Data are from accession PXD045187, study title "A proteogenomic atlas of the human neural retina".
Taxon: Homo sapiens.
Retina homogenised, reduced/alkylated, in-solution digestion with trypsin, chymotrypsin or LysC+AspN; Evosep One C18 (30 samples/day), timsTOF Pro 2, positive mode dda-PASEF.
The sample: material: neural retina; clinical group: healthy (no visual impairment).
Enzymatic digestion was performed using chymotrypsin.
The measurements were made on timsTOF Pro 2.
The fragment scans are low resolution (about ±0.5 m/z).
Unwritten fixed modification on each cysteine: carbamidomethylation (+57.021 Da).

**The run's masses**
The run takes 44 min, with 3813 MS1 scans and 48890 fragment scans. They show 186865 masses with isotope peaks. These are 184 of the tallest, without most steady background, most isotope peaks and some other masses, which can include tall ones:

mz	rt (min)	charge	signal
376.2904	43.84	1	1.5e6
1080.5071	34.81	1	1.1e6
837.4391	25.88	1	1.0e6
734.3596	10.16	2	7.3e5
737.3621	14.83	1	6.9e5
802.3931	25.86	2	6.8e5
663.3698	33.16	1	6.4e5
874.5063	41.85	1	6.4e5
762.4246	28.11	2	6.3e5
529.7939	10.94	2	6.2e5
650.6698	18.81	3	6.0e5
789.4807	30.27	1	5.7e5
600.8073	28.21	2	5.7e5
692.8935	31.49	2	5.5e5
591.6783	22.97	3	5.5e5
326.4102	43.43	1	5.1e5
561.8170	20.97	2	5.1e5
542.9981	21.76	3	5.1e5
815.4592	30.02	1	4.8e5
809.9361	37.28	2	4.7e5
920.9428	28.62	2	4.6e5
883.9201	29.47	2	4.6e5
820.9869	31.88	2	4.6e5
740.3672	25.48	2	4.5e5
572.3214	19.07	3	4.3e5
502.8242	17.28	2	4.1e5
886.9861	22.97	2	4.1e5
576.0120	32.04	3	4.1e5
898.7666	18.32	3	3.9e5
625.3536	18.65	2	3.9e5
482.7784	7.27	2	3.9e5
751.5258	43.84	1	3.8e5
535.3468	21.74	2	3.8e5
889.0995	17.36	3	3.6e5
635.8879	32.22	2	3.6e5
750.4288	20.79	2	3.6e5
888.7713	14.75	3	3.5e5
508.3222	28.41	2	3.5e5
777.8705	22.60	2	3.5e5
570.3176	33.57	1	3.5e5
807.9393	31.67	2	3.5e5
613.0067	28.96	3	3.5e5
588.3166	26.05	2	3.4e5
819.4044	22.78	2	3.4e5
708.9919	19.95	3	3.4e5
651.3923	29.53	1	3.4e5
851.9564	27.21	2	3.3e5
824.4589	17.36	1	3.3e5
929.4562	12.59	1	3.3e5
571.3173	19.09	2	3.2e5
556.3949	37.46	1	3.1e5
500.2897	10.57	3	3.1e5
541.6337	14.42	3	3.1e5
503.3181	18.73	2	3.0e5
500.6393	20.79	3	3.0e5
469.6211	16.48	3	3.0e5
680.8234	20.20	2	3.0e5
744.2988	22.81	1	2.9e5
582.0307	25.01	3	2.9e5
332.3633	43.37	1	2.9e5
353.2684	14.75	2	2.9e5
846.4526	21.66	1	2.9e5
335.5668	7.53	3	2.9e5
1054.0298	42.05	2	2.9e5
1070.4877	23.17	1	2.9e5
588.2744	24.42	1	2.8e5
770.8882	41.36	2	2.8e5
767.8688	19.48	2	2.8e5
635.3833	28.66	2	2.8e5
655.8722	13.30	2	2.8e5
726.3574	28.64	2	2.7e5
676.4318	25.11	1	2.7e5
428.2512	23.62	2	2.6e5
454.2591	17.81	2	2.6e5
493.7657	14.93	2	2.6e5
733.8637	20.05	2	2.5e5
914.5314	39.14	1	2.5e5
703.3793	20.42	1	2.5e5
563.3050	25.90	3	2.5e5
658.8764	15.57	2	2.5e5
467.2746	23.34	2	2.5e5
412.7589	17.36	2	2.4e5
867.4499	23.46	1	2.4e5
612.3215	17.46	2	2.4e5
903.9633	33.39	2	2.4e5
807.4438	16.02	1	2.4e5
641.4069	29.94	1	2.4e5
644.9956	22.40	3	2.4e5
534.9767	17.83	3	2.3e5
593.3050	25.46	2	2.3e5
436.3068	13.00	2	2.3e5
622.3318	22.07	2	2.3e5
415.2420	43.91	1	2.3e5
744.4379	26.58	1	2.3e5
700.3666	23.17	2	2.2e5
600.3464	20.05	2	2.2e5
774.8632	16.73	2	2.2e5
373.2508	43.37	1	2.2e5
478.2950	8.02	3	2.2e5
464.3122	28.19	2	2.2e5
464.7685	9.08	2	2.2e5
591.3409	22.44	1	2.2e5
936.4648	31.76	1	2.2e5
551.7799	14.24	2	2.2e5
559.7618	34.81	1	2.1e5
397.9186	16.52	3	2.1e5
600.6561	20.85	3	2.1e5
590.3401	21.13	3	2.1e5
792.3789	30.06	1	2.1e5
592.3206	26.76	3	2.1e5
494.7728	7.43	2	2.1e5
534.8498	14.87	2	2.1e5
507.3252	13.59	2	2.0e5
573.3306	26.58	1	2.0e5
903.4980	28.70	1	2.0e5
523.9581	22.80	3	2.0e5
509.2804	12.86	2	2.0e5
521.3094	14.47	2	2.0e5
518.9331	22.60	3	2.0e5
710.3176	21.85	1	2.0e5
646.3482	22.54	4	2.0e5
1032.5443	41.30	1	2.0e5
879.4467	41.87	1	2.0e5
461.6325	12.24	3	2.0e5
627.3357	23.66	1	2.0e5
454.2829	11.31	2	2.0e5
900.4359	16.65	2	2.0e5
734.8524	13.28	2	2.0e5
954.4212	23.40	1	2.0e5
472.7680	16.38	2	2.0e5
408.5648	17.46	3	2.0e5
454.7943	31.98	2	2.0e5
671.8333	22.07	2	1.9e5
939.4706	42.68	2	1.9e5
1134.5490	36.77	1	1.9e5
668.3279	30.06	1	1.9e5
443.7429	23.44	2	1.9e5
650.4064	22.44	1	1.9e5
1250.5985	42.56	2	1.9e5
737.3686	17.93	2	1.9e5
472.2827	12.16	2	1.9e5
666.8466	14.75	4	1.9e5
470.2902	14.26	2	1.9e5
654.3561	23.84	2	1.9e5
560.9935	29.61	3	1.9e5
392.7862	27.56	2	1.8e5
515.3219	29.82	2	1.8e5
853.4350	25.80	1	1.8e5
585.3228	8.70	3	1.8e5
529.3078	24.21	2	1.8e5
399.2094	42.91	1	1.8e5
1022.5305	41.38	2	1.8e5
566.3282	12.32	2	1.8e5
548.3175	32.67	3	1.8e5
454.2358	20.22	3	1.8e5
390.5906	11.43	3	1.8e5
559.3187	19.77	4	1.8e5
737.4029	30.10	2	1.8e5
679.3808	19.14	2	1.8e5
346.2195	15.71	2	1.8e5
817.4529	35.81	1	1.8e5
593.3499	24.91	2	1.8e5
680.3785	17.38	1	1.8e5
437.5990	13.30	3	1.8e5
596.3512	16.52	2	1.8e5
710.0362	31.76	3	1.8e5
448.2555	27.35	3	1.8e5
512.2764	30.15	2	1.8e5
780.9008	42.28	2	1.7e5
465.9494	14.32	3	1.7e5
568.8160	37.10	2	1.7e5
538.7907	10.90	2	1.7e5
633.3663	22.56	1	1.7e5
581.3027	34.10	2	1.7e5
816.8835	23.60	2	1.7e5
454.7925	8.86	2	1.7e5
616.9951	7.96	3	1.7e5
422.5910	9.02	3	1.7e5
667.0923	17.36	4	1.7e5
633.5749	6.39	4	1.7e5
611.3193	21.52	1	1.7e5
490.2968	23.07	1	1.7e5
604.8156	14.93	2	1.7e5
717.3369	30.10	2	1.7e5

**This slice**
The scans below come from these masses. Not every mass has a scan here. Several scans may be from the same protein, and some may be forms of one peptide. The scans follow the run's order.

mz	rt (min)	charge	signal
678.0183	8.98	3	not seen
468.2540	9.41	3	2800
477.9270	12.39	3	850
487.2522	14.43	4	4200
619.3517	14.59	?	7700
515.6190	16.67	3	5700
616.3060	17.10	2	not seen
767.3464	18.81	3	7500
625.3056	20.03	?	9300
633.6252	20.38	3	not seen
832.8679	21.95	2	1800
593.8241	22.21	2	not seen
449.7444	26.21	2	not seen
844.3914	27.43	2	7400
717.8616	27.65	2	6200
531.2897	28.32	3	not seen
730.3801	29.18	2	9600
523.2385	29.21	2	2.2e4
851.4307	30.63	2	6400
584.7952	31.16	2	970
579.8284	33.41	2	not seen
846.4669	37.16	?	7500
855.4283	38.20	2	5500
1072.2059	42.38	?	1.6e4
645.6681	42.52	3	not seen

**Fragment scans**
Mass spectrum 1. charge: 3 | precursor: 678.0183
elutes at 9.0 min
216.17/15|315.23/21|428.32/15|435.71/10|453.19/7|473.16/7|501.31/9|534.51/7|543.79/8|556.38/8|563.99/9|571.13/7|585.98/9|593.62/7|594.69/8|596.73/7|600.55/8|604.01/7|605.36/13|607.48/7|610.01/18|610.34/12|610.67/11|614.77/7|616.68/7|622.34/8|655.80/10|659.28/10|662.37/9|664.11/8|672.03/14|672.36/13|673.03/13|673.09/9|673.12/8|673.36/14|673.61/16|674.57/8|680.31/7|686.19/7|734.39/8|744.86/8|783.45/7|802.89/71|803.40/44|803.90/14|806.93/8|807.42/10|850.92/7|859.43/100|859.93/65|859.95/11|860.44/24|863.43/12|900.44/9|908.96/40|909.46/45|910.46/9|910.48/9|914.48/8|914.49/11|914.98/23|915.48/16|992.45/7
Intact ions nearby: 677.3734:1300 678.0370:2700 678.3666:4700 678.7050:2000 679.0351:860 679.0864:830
Candidate: SKVIGANKNQEEEKSGKW, 99%
From: Thyroid hormone receptor-associated protein 3 (THRAP3, Q9Y2W1)
Marked peaks:
| m/z | ion |
|---|---|
| 859.43 | y15²⁺ |
| 802.89 | y14²⁺ |
| 909.46 | y16²⁺ |
| 914.98 | b17²⁺ |
| 315.23 | b3 |
| 428.32 | b4 |
| 216.17 | b2 |
| 672.03 | parent-H2O³⁺ |
| 605.36 | y5 |
| 610.34 | b17³⁺ |
| 863.43 | y7 |
| 556.38 | b6 |
| 734.39 | y6 |
| 992.45 | y8 |

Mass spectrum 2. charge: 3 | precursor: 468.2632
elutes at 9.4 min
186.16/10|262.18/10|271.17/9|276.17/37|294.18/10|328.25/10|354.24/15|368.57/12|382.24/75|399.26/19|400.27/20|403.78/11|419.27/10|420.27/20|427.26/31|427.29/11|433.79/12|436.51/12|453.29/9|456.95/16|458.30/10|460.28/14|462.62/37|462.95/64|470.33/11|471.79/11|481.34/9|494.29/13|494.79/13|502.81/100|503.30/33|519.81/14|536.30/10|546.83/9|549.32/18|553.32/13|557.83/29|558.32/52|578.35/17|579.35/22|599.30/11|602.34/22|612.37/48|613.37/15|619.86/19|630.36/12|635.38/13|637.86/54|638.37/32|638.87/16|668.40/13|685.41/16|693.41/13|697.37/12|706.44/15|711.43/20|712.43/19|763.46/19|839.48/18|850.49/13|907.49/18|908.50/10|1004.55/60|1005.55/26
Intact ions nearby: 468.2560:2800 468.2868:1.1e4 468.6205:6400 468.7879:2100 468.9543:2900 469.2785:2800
Candidate: KAAQPGSGKGKVQF, 99%
From: Lupus La protein (SSB, P05455)
Marked peaks:
| m/z | ion |
|---|---|
| 502.81 | y10²⁺ |
| 382.24 | y7²⁺ |
| 1004.55 | y10 |
| 637.86 | y13²⁺ |
| 276.17 | y2-H2O or b9³⁺ |
| 462.62 | parent-H2O³⁺ |
| 1005.55 | y10 iso1 |
| 602.34 | y12²⁺ |
| 399.26 | b4 |
| 763.46 | y7 |
| 907.49 | y9 |
| 578.35 | y5 |
| 706.44 | y6 |
| 850.49 | y8 |
| 553.32 | b6 |
| 697.37 | b8 |
| 536.30 | b6-NH3 |
| 908.50 | y9 iso1 |
| 294.18 | y2 |
| 271.17 | b3 |

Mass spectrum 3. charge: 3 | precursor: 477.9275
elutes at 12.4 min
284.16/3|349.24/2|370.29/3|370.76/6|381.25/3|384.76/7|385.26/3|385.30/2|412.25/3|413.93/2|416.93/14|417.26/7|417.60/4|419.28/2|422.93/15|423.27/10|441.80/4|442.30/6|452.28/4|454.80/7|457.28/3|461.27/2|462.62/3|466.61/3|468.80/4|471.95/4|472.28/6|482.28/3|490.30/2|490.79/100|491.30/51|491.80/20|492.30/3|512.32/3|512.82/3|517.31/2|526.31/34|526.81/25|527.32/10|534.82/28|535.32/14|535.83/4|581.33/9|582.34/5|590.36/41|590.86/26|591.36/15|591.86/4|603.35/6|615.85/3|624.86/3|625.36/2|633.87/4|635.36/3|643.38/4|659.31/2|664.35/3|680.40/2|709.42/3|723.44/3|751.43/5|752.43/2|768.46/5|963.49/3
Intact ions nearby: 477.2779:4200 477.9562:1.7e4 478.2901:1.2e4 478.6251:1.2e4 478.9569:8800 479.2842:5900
Candidate: RVRGEVAPDAKSF, 99%
From: Galectin-1 (LGALS1, P09382)
Marked peaks:
| m/z | ion |
|---|---|
| 490.79 | b9²⁺ |
| 590.36 | b11²⁺ |
| 526.31 | b10²⁺ |
| 422.93 | b12³⁺ |
| 581.33 | b5-NH3 or b11-H2O²⁺ |
| 768.46 | b7 |
| 381.25 | y3 |
| 664.35 | y6 |
| 412.25 | b3 |

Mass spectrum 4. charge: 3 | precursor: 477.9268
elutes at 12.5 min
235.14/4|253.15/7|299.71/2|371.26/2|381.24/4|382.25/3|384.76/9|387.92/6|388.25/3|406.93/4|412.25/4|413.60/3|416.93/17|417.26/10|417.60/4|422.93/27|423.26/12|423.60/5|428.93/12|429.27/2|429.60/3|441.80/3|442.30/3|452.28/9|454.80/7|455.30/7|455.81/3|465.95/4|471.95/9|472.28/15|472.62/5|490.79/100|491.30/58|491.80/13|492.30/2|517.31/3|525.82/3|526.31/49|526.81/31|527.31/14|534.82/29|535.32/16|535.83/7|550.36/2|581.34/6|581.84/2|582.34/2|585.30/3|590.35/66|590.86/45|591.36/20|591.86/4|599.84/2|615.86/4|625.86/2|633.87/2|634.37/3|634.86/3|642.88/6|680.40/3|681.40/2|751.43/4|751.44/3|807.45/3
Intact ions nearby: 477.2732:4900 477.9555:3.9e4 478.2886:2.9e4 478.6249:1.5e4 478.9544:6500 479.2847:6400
Same precursor as scan 3 and at about the same time. Shared peaks include scan 3's b3, b9²⁺, b10²⁺, b11²⁺, b12³⁺ and y3.
Candidate: RVRGEVAPDAKSF, 99%
From: Galectin-1 (LGALS1, P09382)
Marked peaks:
| m/z | ion |
|---|---|
| 490.79 | b9²⁺ |
| 590.35 | b11²⁺ |
| 526.31 | b10²⁺ |
| 422.93 | b12³⁺ |
| 472.28 | parent-H2O³⁺ |
| 384.76 | b7²⁺ |
| 452.28 | y4 |
| 253.15 | y2 |
| 381.24 | y3 |
| 412.25 | b3 |

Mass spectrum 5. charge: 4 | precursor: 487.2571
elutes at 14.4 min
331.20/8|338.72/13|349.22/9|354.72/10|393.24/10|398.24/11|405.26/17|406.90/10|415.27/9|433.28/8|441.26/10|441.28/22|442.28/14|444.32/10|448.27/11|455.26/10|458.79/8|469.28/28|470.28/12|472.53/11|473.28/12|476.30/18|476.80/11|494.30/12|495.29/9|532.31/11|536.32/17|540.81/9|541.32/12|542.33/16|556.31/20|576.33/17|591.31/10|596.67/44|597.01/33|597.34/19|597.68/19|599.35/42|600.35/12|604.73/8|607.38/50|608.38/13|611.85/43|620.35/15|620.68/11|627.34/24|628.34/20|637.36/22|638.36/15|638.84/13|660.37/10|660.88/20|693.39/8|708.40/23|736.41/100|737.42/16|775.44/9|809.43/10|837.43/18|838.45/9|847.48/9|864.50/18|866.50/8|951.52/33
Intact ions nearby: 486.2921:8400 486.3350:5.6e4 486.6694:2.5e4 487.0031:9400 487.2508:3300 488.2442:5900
Candidate: SAPRSGAPAAESKEIVRGY, 99%
From: 14 kDa phosphohistidine phosphatase (PHPT1, Q9NRX4)
Marked peaks:
| m/z | ion |
|---|---|
| 736.41 | y6 |
| 607.38 | y5 |
| 596.67 | y17³⁺ |
| 611.85 | y11²⁺ |
| 599.35 | a7 |
| 951.52 | y8 |
| 627.34 | b7 |
| 556.31 | b6 |
| 476.30 | y4-H2O or y8²⁺ |
| 864.50 | y7 |
| 576.33 | y10²⁺ |
| 737.42 | y6 iso1 |
| 608.38 | y5 iso1 |
| 494.30 | y4 |
| 398.24 | b9²⁺ |
| 660.37 | y12²⁺ |
| 847.48 | y7-NH3 |
| 540.81 | y9²⁺ |
| 866.50 | b10 |

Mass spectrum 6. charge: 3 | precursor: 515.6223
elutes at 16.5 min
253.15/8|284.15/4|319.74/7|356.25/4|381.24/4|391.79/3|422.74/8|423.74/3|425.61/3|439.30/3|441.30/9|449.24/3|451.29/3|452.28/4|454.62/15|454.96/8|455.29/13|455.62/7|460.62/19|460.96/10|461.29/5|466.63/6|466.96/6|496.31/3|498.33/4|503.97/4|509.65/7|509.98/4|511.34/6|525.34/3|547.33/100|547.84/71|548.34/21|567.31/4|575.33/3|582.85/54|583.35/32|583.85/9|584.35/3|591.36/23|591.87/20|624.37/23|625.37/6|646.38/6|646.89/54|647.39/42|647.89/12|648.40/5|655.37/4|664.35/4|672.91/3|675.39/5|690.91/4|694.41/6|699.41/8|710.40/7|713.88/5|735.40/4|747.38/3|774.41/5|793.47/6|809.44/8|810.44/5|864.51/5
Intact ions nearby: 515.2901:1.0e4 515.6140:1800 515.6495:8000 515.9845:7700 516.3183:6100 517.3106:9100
Against scan 3, the neutral mass is about 113.08 Da heavier. Shared peaks include scan 3's y3 and y6. Shifted by that mass, divided by the ion's charge: that scan's b3 to 525.34 (b4 here), b9²⁺ to 547.33 (b10²⁺ here), b10²⁺ to 582.85 (b11²⁺ here), b11²⁺ to 646.89 (b12²⁺ here), b12³⁺ to 460.62 (b13³⁺ here).
Candidate: LRVRGEVAPDAKSF, 99%
From: Galectin-1 (LGALS1, P09382)
Marked peaks:
| m/z | ion |
|---|---|
| 547.33 | b10²⁺ |
| 646.89 | b12²⁺ |
| 582.85 | b11²⁺ |
| 460.62 | b13³⁺ |
| 441.30 | b8²⁺ |
| 253.15 | y2 |
| 452.28 | y4 |
| 664.35 | y6 |
| 381.24 | y3 |
| 567.31 | y5 |
| 735.40 | y7 |
| 525.34 | b4 |

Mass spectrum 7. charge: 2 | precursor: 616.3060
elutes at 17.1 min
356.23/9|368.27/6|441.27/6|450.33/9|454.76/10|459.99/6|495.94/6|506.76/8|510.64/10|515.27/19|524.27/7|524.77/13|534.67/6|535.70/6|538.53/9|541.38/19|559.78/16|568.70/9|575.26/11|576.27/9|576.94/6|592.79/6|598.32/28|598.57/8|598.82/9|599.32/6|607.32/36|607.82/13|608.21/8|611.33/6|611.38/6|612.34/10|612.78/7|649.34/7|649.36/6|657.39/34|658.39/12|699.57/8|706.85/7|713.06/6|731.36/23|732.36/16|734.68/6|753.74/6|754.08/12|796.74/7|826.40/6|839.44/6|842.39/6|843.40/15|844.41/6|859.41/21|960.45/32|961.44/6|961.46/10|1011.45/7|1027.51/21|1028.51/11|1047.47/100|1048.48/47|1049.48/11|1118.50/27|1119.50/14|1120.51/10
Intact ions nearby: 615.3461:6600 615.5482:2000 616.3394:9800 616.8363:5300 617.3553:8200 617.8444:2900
Candidate: IASTQRPDGTW, 99%
From: Partner of Y14 and mago (PYM1, Q9BRP8)
Marked peaks:
| m/z | ion |
|---|---|
| 1047.47 | y9 |
| 1048.48 | y9 iso1 |
| 607.32 | parent-H2O²⁺ |
| 657.39 | b6 |
| 960.45 | y8 |
| 1118.50 | y10 |
| 731.36 | y6 |
| 1027.51 | b10 |
| 859.41 | y7 |
| 559.78 | y10²⁺ |
| 1119.50 | y10 iso1 |
| 658.39 | b6 iso1 |
| 1028.51 | b10 iso1 |
| 575.26 | y5 |
| 524.27 | y9²⁺ |
| 961.44 | y8 iso1 |
| 842.39 | y7-NH3 |

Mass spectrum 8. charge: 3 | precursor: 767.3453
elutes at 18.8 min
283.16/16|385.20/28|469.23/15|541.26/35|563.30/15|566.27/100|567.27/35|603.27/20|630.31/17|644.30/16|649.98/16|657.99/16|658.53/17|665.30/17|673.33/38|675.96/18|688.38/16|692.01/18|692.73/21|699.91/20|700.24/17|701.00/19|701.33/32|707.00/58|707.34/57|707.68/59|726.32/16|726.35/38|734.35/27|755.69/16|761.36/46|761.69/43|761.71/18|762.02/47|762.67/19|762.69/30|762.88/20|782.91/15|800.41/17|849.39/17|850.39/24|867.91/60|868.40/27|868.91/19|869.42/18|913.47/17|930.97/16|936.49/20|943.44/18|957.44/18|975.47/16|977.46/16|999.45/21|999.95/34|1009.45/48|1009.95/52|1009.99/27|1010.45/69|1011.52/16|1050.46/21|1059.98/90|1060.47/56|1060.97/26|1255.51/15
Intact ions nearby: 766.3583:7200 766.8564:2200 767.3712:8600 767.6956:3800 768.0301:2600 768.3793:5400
Candidate: SGGTSQDTKASESSKPWPDATY, 90%
From: Thyroid hormone receptor-associated protein 3 (THRAP3, Q9Y2W1)
Marked peaks:
| m/z | ion |
|---|---|
| 566.27 | y5 |
| 1059.98 | b21²⁺ |
| 867.91 | b17²⁺ |
| 707.00 | b21³⁺ |
| 1009.95 | b20²⁺ |
| 761.36 | parent-H2O³⁺ |
| 726.35 | b15²⁺ |
| 673.33 | b20³⁺ |
| 567.27 | y5 iso1 |
| 999.95 | y18²⁺ |
| 734.35 | b8 or y6-H2O |
| 1050.46 | y19²⁺ |
| 849.39 | y7 |
| 283.16 | y2 |
| 977.46 | y8 |
| 469.23 | y4 |

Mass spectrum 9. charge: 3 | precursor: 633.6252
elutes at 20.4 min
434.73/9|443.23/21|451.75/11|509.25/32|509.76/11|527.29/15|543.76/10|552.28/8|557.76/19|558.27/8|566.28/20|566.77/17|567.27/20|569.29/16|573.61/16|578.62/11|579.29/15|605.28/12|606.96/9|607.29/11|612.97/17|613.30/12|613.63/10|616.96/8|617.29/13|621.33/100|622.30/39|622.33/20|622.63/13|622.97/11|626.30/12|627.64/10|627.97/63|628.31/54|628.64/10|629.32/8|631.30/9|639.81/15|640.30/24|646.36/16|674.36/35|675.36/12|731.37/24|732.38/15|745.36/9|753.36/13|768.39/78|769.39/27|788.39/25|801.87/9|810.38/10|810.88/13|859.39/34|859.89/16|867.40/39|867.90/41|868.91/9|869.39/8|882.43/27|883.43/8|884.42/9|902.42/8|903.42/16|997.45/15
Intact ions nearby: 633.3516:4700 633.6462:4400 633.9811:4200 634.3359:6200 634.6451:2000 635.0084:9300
Candidate: STDESTFDDIVHSFVSL, 90%
From: Fatty acid synthase (FASN, P49327)
Marked peaks:
| m/z | ion |
|---|---|
| 621.33 | b6 |
| 768.39 | b7 |
| 627.97 | parent-H2O³⁺ |
| 622.30 | b6 iso1 |
| 674.36 | b12²⁺ |
| 509.25 | y9²⁺ |
| 769.39 | b7 iso1 |
| 788.39 | y7 |
| 566.28 | y10²⁺ |
| 639.81 | y11²⁺ |
| 884.42 | b16²⁺ |
| 552.28 | y5 |

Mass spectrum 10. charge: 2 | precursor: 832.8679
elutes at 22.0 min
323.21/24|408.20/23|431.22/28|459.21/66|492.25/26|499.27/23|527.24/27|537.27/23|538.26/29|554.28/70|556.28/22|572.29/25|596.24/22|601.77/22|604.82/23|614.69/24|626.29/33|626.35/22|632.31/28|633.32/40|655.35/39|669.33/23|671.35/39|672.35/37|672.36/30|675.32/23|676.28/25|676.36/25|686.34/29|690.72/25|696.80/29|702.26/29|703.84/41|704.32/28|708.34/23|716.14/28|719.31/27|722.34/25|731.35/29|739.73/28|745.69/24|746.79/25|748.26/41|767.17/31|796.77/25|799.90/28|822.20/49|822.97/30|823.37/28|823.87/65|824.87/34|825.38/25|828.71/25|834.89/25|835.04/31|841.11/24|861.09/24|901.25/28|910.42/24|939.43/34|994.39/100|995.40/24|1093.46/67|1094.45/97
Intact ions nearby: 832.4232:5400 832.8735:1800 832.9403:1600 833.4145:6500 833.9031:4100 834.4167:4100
Candidate: GDANTIVCNSKDGGAW, 75%
From: Galectin-1 (LGALS1, P09382), if the peptide is right
Marked peaks:
| m/z | ion |
|---|---|
| 994.39 | y9 |
| 554.28 | b6-H2O |
| 1093.46 | y10 |
| 459.21 | b5 |
| 823.87 | parent-H2O²⁺ |
| 633.32 | y6 |
| 671.35 | b7 |
| 431.22 | a5 |
| 572.29 | b6 |
| 995.40 | y9 iso1 |

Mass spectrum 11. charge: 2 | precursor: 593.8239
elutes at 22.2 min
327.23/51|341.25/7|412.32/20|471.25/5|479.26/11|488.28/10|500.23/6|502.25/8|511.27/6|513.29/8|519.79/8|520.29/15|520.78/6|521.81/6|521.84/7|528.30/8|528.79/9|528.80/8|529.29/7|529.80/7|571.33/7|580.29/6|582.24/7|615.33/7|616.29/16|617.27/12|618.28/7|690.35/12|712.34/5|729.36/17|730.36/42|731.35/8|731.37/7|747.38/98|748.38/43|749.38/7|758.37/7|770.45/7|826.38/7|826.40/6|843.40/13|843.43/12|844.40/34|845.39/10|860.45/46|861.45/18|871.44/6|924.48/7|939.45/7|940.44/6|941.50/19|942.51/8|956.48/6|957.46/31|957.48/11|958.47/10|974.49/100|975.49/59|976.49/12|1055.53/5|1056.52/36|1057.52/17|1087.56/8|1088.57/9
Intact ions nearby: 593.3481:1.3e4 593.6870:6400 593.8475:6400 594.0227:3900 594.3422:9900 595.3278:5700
Candidate: VLNLGKDSNNL, 99%
From: Galectin-1 (LGALS1, P09382)
Marked peaks:
| m/z | ion |
|---|---|
| 974.49 | y9 |
| 747.38 | y7 |
| 975.49 | y9 iso1 |
| 327.23 | b3 |
| 860.45 | y8 |
| 748.38 | y7 iso1 |
| 730.36 | y7-NH3 |
| 957.46 | y9-NH3 |
| 412.32 | a4 |
| 941.50 | b9 |
| 861.45 | y8 iso1 |
| 729.36 | y7-H2O |
| 843.40 | y8-NH3 |
| 690.35 | y6 |
| 479.26 | b5-H2O |
| 942.51 | b9 iso1 |
| 731.35 | y7-NH3 iso1 |
| 1087.56 | y10 |
| 924.48 | b9-NH3 |
| 956.48 | y9-H2O |
| 1055.53 | b10 |

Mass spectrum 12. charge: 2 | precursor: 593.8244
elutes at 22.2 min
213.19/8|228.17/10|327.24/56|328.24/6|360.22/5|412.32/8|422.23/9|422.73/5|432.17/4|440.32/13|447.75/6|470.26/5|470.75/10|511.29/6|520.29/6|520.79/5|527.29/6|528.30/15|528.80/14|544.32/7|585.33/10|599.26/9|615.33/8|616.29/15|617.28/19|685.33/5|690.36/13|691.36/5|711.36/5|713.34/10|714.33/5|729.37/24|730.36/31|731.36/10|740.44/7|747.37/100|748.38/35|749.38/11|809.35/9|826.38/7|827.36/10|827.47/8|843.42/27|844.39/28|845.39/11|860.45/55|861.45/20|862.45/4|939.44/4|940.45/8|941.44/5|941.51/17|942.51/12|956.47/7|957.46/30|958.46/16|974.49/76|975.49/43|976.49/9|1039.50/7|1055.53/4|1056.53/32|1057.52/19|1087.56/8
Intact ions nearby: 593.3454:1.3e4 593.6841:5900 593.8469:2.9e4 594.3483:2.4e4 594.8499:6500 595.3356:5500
Same precursor as scan 11 and at about the same time. The peaks in common include scan 11's b3, b9, b10, y6, y7, y8, y9 and y10.
Candidate: VLNLGKDSNNL, 99%
From: Galectin-1 (LGALS1, P09382)
Marked peaks:
| m/z | ion |
|---|---|
| 747.37 | y7 |
| 974.49 | y9 |
| 327.24 | b3 |
| 860.45 | y8 |
| 975.49 | y9 iso1 |
| 748.38 | y7 iso1 |
| 730.36 | y7-NH3 |
| 957.46 | y9-NH3 |
| 843.42 | y8-NH3 |
| 729.37 | y7-H2O |
| 861.45 | y8 iso1 |
| 941.51 | b9 |
| 958.46 | y9-NH3 iso1 |
| 528.30 | b10²⁺ |
| 690.36 | y6 |
| 440.32 | b4 |
| 942.51 | b9 iso1 |
| 731.36 | y7-NH3 iso1 |
| 228.17 | y2-H2O |
| 827.36 | b8 |
| 213.19 | b2 |
| 412.32 | a4 |
| 1087.56 | y10 |
| 956.47 | y9-H2O |
| 740.44 | b7 |
| 360.22 | y3 |
| 691.36 | y6 iso1 |
| 1055.53 | b10 |

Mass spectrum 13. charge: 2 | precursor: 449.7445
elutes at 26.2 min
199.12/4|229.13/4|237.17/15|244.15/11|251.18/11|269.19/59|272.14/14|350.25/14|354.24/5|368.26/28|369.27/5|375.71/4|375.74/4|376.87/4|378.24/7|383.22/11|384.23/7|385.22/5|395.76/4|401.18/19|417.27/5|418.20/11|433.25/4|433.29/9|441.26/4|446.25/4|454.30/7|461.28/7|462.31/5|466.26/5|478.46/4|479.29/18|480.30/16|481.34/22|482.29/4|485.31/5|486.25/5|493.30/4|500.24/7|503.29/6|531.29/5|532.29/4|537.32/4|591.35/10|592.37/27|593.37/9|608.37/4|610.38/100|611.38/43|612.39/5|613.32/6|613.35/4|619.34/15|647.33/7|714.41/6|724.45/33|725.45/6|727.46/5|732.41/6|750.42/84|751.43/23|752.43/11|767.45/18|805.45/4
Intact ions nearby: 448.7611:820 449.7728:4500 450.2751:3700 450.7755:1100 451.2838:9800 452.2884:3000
Candidate: no reliable match

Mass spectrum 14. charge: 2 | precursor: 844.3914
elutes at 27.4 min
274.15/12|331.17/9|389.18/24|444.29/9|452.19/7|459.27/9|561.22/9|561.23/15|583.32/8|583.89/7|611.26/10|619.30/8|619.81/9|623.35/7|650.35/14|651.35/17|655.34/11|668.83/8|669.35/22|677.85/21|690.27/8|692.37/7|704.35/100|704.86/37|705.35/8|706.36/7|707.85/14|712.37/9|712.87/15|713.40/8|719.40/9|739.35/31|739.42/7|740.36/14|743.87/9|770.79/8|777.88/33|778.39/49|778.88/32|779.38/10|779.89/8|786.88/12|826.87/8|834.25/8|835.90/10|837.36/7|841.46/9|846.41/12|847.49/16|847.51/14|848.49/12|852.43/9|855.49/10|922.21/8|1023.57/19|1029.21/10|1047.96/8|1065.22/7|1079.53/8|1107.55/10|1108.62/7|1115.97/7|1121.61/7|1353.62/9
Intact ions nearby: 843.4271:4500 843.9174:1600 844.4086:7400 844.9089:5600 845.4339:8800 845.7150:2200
Candidate: MAADGDFKIKCVAFD, 99%
From: Galectin-1 (LGALS1, P09382)
Marked peaks:
| m/z | ion |
|---|---|
| 704.35 | b13²⁺ |
| 777.88 | b14²⁺ |
| 739.35 | y6 |
| 389.18 | b4 |
| 561.23 | b6 |
| 650.35 | y11²⁺ |
| 707.85 | y12²⁺ |
| 274.15 | b3 |
| 611.26 | y5 |
| 852.43 | y7 |
| 668.83 | b12²⁺ |
| 690.27 | b7-H2O |
| 619.30 | b11²⁺ |

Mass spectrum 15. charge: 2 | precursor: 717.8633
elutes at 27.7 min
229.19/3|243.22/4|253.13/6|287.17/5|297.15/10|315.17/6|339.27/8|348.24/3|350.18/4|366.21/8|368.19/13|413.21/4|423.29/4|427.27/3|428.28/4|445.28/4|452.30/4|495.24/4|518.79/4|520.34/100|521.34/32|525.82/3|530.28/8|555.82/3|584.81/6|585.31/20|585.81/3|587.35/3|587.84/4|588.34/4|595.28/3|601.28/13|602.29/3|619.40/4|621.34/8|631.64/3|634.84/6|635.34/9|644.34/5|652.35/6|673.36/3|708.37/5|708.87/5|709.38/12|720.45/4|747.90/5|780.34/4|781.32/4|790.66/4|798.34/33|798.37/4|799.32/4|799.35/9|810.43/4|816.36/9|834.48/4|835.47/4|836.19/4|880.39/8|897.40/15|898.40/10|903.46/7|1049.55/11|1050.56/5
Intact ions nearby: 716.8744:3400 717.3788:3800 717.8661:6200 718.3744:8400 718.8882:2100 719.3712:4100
Candidate: (ac)-ANSANTNTVPKLY, 99%
From: Transcription initiation factor IIA subunit 1 (GTF2A1, P52655)
Marked peaks:
| m/z | ion |
|---|---|
| 520.34 | y4 |
| 798.34 | b8-H2O |
| 521.34 | y4 iso1 |
| 897.40 | b9-H2O |
| 368.19 | b4-H2O |
| 601.28 | b6 |
| 1049.55 | y9 |
| 297.15 | b3-H2O |
| 816.36 | b8 |
| 315.17 | b3 |
| 1050.56 | y9 iso1 |
| 287.17 | a3 |
| 423.29 | y3 |
| 720.45 | y6 |
| 834.48 | y7 |
| 619.40 | y5 |

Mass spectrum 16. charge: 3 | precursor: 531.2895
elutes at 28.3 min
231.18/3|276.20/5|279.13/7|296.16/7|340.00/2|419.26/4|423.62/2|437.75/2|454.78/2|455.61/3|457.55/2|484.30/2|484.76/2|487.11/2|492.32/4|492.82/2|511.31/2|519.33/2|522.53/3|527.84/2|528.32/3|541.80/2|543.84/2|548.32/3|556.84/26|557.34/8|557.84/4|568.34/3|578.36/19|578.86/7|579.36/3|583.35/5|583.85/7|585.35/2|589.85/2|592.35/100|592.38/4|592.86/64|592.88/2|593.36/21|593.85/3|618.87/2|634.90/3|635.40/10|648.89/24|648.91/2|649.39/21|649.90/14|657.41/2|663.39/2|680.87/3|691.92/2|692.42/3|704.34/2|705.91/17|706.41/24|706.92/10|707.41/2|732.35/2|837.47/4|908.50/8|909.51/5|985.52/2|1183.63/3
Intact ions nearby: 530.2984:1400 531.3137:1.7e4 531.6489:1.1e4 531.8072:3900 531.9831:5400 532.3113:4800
Candidate: KFPNRLNLEAINY, 99%
From: Galectin-1 (LGALS1, P09382)
Marked peaks:
| m/z | ion |
|---|---|
| 592.35 | b10²⁺ |
| 556.84 | b9²⁺ |
| 648.89 | b11²⁺ |
| 705.91 | b12²⁺ |
| 296.16 | y2 |
| 279.13 | y2-NH3 |
| 276.20 | b2 |
| 492.32 | b8²⁺ |
| 1183.63 | b10 |
| 732.35 | y12²⁺ |

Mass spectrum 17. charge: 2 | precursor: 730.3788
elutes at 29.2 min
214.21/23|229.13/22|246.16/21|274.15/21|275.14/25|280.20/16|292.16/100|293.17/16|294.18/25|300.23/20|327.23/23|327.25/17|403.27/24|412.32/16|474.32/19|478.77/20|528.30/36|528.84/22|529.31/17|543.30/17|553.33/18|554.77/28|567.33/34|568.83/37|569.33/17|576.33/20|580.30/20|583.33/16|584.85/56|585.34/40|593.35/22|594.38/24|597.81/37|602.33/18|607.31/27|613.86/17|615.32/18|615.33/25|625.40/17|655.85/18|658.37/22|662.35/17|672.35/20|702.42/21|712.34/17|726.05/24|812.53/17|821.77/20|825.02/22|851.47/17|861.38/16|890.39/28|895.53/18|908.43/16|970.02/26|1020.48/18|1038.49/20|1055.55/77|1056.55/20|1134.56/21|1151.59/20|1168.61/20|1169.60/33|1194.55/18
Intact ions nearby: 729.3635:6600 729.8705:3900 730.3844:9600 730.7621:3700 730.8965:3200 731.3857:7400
Relative to scan 12, the neutral mass is about 273.11 Da heavier. The peaks in common include that scan's b3, b10 and b10²⁺. Shifted by that mass: that scan's y7 to 1020.48 (y9 here).
Candidate: VLNLGKDSNNLCL, 90%
From: Galectin-1 (LGALS1, P09382)
Marked peaks:
| m/z | ion |
|---|---|
| 292.16 | y2 |
| 1055.55 | b10 |
| 584.85 | b11²⁺ |
| 528.30 | b10²⁺ |
| 567.33 | y10²⁺ |
| 327.23 | b3 |
| 274.15 | y2-H2O |
| 1056.55 | b10 iso1 |
| 1168.61 | b11 |
| 1151.59 | b11-NH3 |
| 1038.49 | b10-NH3 |
| 1020.48 | y9 |
| 615.32 | y5-H2O or y11-H2O²⁺ |
| 625.40 | b6 |
| 412.32 | a4 |

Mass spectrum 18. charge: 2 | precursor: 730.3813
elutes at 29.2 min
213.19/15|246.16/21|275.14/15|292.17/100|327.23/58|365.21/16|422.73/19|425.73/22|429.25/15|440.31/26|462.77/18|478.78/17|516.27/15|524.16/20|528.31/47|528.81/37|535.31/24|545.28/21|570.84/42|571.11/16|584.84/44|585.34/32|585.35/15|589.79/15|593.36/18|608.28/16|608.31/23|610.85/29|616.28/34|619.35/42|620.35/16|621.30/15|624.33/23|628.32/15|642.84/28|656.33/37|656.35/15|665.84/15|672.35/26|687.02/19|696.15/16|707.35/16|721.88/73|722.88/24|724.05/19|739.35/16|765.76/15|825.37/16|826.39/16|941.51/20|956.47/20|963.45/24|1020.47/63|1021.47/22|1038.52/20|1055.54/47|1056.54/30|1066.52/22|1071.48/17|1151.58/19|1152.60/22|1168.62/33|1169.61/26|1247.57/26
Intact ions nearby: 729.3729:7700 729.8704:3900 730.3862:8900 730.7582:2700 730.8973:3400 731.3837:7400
The same precursor as scan 17 and at about the same time. The peaks in common include that scan's b3, b10, b10²⁺, b11, b11²⁺, y2 and y9.
Candidate: VLNLGKDSNNLCL, 99%
From: Galectin-1 (LGALS1, P09382)
Marked peaks:
| m/z | ion |
|---|---|
| 292.17 | y2 |
| 1020.47 | y9 |
| 327.23 | b3 |
| 528.31 | b10²⁺ |
| 1055.54 | b10 |
| 584.84 | b11²⁺ |
| 616.28 | y5-NH3 |
| 1168.62 | b11 |
| 1056.54 | b10 iso1 |
| 1169.61 | b11 iso1 |
| 1247.57 | y11 |
| 440.31 | b4 |
| 963.45 | y8 |
| 608.31 | b6-NH3 |
| 624.33 | y11²⁺ |
| 1021.47 | y9 iso1 |
| 1038.52 | b10-NH3 |
| 941.51 | b9 |
| 1151.58 | b11-NH3 |
| 213.19 | b2 |

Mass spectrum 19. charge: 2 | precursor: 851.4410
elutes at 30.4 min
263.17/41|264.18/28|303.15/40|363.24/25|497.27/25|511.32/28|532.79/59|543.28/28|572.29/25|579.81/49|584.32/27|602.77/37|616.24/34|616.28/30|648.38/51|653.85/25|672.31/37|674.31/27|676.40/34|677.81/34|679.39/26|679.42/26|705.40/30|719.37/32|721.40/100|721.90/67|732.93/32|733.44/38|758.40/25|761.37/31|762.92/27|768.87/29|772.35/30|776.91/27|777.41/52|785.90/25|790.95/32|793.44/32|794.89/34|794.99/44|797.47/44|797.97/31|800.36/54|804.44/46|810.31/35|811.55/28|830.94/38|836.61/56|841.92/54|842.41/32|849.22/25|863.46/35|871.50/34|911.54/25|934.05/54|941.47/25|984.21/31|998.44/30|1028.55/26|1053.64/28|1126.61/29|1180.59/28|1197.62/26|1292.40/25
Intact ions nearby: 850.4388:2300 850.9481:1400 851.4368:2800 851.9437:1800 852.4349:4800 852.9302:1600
Candidate: no reliable match

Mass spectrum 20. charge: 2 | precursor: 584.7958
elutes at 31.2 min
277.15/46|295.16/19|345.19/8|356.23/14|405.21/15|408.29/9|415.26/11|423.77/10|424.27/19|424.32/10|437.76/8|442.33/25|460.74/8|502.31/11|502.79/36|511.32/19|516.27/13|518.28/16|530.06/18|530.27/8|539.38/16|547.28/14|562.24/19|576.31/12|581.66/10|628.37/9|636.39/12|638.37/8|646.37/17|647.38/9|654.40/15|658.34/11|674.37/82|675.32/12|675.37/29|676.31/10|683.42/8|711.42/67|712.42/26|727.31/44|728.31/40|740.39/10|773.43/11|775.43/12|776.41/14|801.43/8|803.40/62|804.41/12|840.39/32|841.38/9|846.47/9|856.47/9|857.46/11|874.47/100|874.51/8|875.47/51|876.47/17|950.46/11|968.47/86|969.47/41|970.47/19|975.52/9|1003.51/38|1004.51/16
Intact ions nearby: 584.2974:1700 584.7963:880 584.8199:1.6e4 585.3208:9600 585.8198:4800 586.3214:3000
Candidate: TVKLPDGYEF, 99%
From: Galectin-1 (LGALS1, P09382)
Marked peaks:
| m/z | ion |
|---|---|
| 874.47 | b8 |
| 968.47 | y8 |
| 711.42 | b7 |
| 277.15 | y2-H2O |
| 727.31 | y6 |
| 969.47 | y8 iso1 |
| 1003.51 | b9 |
| 840.39 | y7 |
| 712.42 | b7 iso1 |
| 442.33 | b4 |
| 424.27 | b4-H2O |
| 295.16 | y2 |
| 539.38 | b5 |
| 1004.51 | b9 iso1 |
| 654.40 | b6 |
| 636.39 | b6-H2O |
| 857.46 | b8-NH3 |
| 950.46 | y8-H2O |
| 841.38 | y7 iso1 |
| 856.47 | b8-H2O |
| 683.42 | a7 |
| 437.76 | b8²⁺ |

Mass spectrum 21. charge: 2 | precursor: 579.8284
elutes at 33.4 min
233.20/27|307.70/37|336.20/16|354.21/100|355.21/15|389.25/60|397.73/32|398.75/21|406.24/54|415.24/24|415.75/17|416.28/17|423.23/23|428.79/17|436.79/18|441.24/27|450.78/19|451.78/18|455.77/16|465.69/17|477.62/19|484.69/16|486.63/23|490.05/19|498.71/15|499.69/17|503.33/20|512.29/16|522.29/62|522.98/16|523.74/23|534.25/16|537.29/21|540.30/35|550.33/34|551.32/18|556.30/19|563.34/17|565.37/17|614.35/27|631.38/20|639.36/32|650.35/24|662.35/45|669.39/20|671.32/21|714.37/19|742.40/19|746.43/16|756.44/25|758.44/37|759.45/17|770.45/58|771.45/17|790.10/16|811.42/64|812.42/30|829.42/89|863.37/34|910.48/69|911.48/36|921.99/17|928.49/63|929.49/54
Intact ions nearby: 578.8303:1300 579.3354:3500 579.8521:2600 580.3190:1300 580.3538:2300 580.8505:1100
Candidate: IFQPQQSVVL, 95%
From: Transcription initiation factor IIA subunit 1 (GTF2A1, P52655)
Marked peaks:
| m/z | ion |
|---|---|
| 829.42 | b7 |
| 910.48 | b8-H2O |
| 811.42 | b7-H2O |
| 928.49 | b8 |
| 389.25 | b3 |
| 770.45 | y7 |
| 911.48 | b8-H2O iso1 |
| 233.20 | a2 |
| 614.35 | b5 |
| 742.40 | b6 |
| 771.45 | y7 iso1 |

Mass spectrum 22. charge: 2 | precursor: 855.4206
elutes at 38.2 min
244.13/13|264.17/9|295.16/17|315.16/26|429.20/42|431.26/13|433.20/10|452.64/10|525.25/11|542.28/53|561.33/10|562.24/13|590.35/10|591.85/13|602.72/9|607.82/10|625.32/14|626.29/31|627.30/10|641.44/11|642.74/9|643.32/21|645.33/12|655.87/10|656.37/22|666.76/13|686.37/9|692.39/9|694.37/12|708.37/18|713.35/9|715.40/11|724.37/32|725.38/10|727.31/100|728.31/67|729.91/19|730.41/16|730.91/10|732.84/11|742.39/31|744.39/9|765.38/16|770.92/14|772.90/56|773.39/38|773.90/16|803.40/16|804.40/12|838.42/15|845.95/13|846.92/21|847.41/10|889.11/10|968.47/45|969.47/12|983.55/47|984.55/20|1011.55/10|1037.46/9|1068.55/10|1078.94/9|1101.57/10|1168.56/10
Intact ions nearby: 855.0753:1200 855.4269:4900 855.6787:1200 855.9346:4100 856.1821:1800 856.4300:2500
Relative to scan 20, the neutral mass is about 541.25 Da heavier. Recurring here: that scan's y2, y6 and y8. Moved by the same mass: that scan's b4 to 983.55 (b9 here).
Candidate: DQANLTVKLPDGYEF, 99%
From: Galectin-1 (LGALS1, P09382)
Marked peaks:
| m/z | ion |
|---|---|
| 727.31 | y6 |
| 772.90 | b14²⁺ |
| 542.28 | b5 |
| 983.55 | b9 |
| 968.47 | y8 |
| 429.20 | b4 |
| 724.37 | b7-H2O |
| 742.39 | b7 |
| 626.29 | b6-NH3 |
| 315.16 | b3 |
| 643.32 | b6 |
| 984.55 | b9 iso1 |
| 295.16 | y2 |
| 625.32 | b6-H2O |
| 244.13 | b2 |
| 969.47 | y8 iso1 |
| 525.25 | b5-NH3 |
| 641.44 | y11²⁺ |
| 627.30 | b6-NH3 iso1 |
| 1168.56 | y10 |

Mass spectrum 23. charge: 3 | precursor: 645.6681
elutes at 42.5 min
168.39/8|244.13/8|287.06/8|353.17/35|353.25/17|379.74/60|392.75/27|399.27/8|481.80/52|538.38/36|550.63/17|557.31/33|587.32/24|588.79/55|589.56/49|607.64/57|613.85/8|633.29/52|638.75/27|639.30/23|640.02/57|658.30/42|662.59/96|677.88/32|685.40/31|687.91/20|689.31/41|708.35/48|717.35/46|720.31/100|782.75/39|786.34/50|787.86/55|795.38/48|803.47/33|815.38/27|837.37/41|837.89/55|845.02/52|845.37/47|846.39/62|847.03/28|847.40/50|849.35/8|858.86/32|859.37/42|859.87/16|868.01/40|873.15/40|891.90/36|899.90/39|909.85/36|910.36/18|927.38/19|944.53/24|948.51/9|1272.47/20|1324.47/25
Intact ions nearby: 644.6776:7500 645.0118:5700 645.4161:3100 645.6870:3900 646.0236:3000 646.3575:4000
Candidate: none found

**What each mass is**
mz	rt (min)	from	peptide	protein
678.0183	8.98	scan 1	SKVIGANKNQEEEKSGKW	THRAP3
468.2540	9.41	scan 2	KAAQPGSGKGKVQF	SSB
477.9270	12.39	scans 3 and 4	RVRGEVAPDAKSF	LGALS1
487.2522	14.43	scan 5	SAPRSGAPAAESKEIVRGY	PHPT1
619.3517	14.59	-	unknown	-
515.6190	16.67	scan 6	LRVRGEVAPDAKSF	LGALS1
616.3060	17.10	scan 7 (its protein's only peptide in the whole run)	IASTQRPDGTW	PYM1 (rests on one peptide)
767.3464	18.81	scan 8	SGGTSQDTKASESSKPWPDATY	THRAP3
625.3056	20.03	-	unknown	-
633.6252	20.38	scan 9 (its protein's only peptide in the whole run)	STDESTFDDIVHSFVSL	FASN (rests on one peptide)
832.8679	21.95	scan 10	GDANTIVCNSKDGGAW (uncertain)	LGALS1, if the peptide is right
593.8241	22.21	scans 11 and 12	VLNLGKDSNNL	LGALS1
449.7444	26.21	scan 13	unknown	-
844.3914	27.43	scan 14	MAADGDFKIKCVAFD	LGALS1
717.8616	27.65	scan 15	(ac)-ANSANTNTVPKLY	GTF2A1
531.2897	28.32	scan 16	KFPNRLNLEAINY	LGALS1
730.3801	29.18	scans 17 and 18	VLNLGKDSNNLCL	LGALS1
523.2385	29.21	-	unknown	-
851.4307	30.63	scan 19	unknown	-
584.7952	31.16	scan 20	TVKLPDGYEF	LGALS1
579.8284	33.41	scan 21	IFQPQQSVVL	GTF2A1
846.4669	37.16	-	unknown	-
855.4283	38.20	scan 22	DQANLTVKLPDGYEF	LGALS1
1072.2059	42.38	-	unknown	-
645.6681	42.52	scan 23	unknown	-

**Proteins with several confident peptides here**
- Scans 1 and 8: 2 peptides of Thyroid hormone receptor-associated protein 3 (THRAP3, Q9Y2W1). These scans cover residues 207-228 and 454-471 of its 955 residues.
- Scans 3, 4, 6, 11, 12, 14, 16, 17, 18, 20 and 22: 8 peptides of Galectin-1 (LGALS1, P09382). These scans cover residues 18-44 and 93-135 of its 135 residues. Scan 10 may belong here too.
- Scans 15 and 21: 2 peptides of Transcription initiation factor IIA subunit 1 (GTF2A1, P52655). These scans cover residues 2-14 and 175-184 of its 376 residues.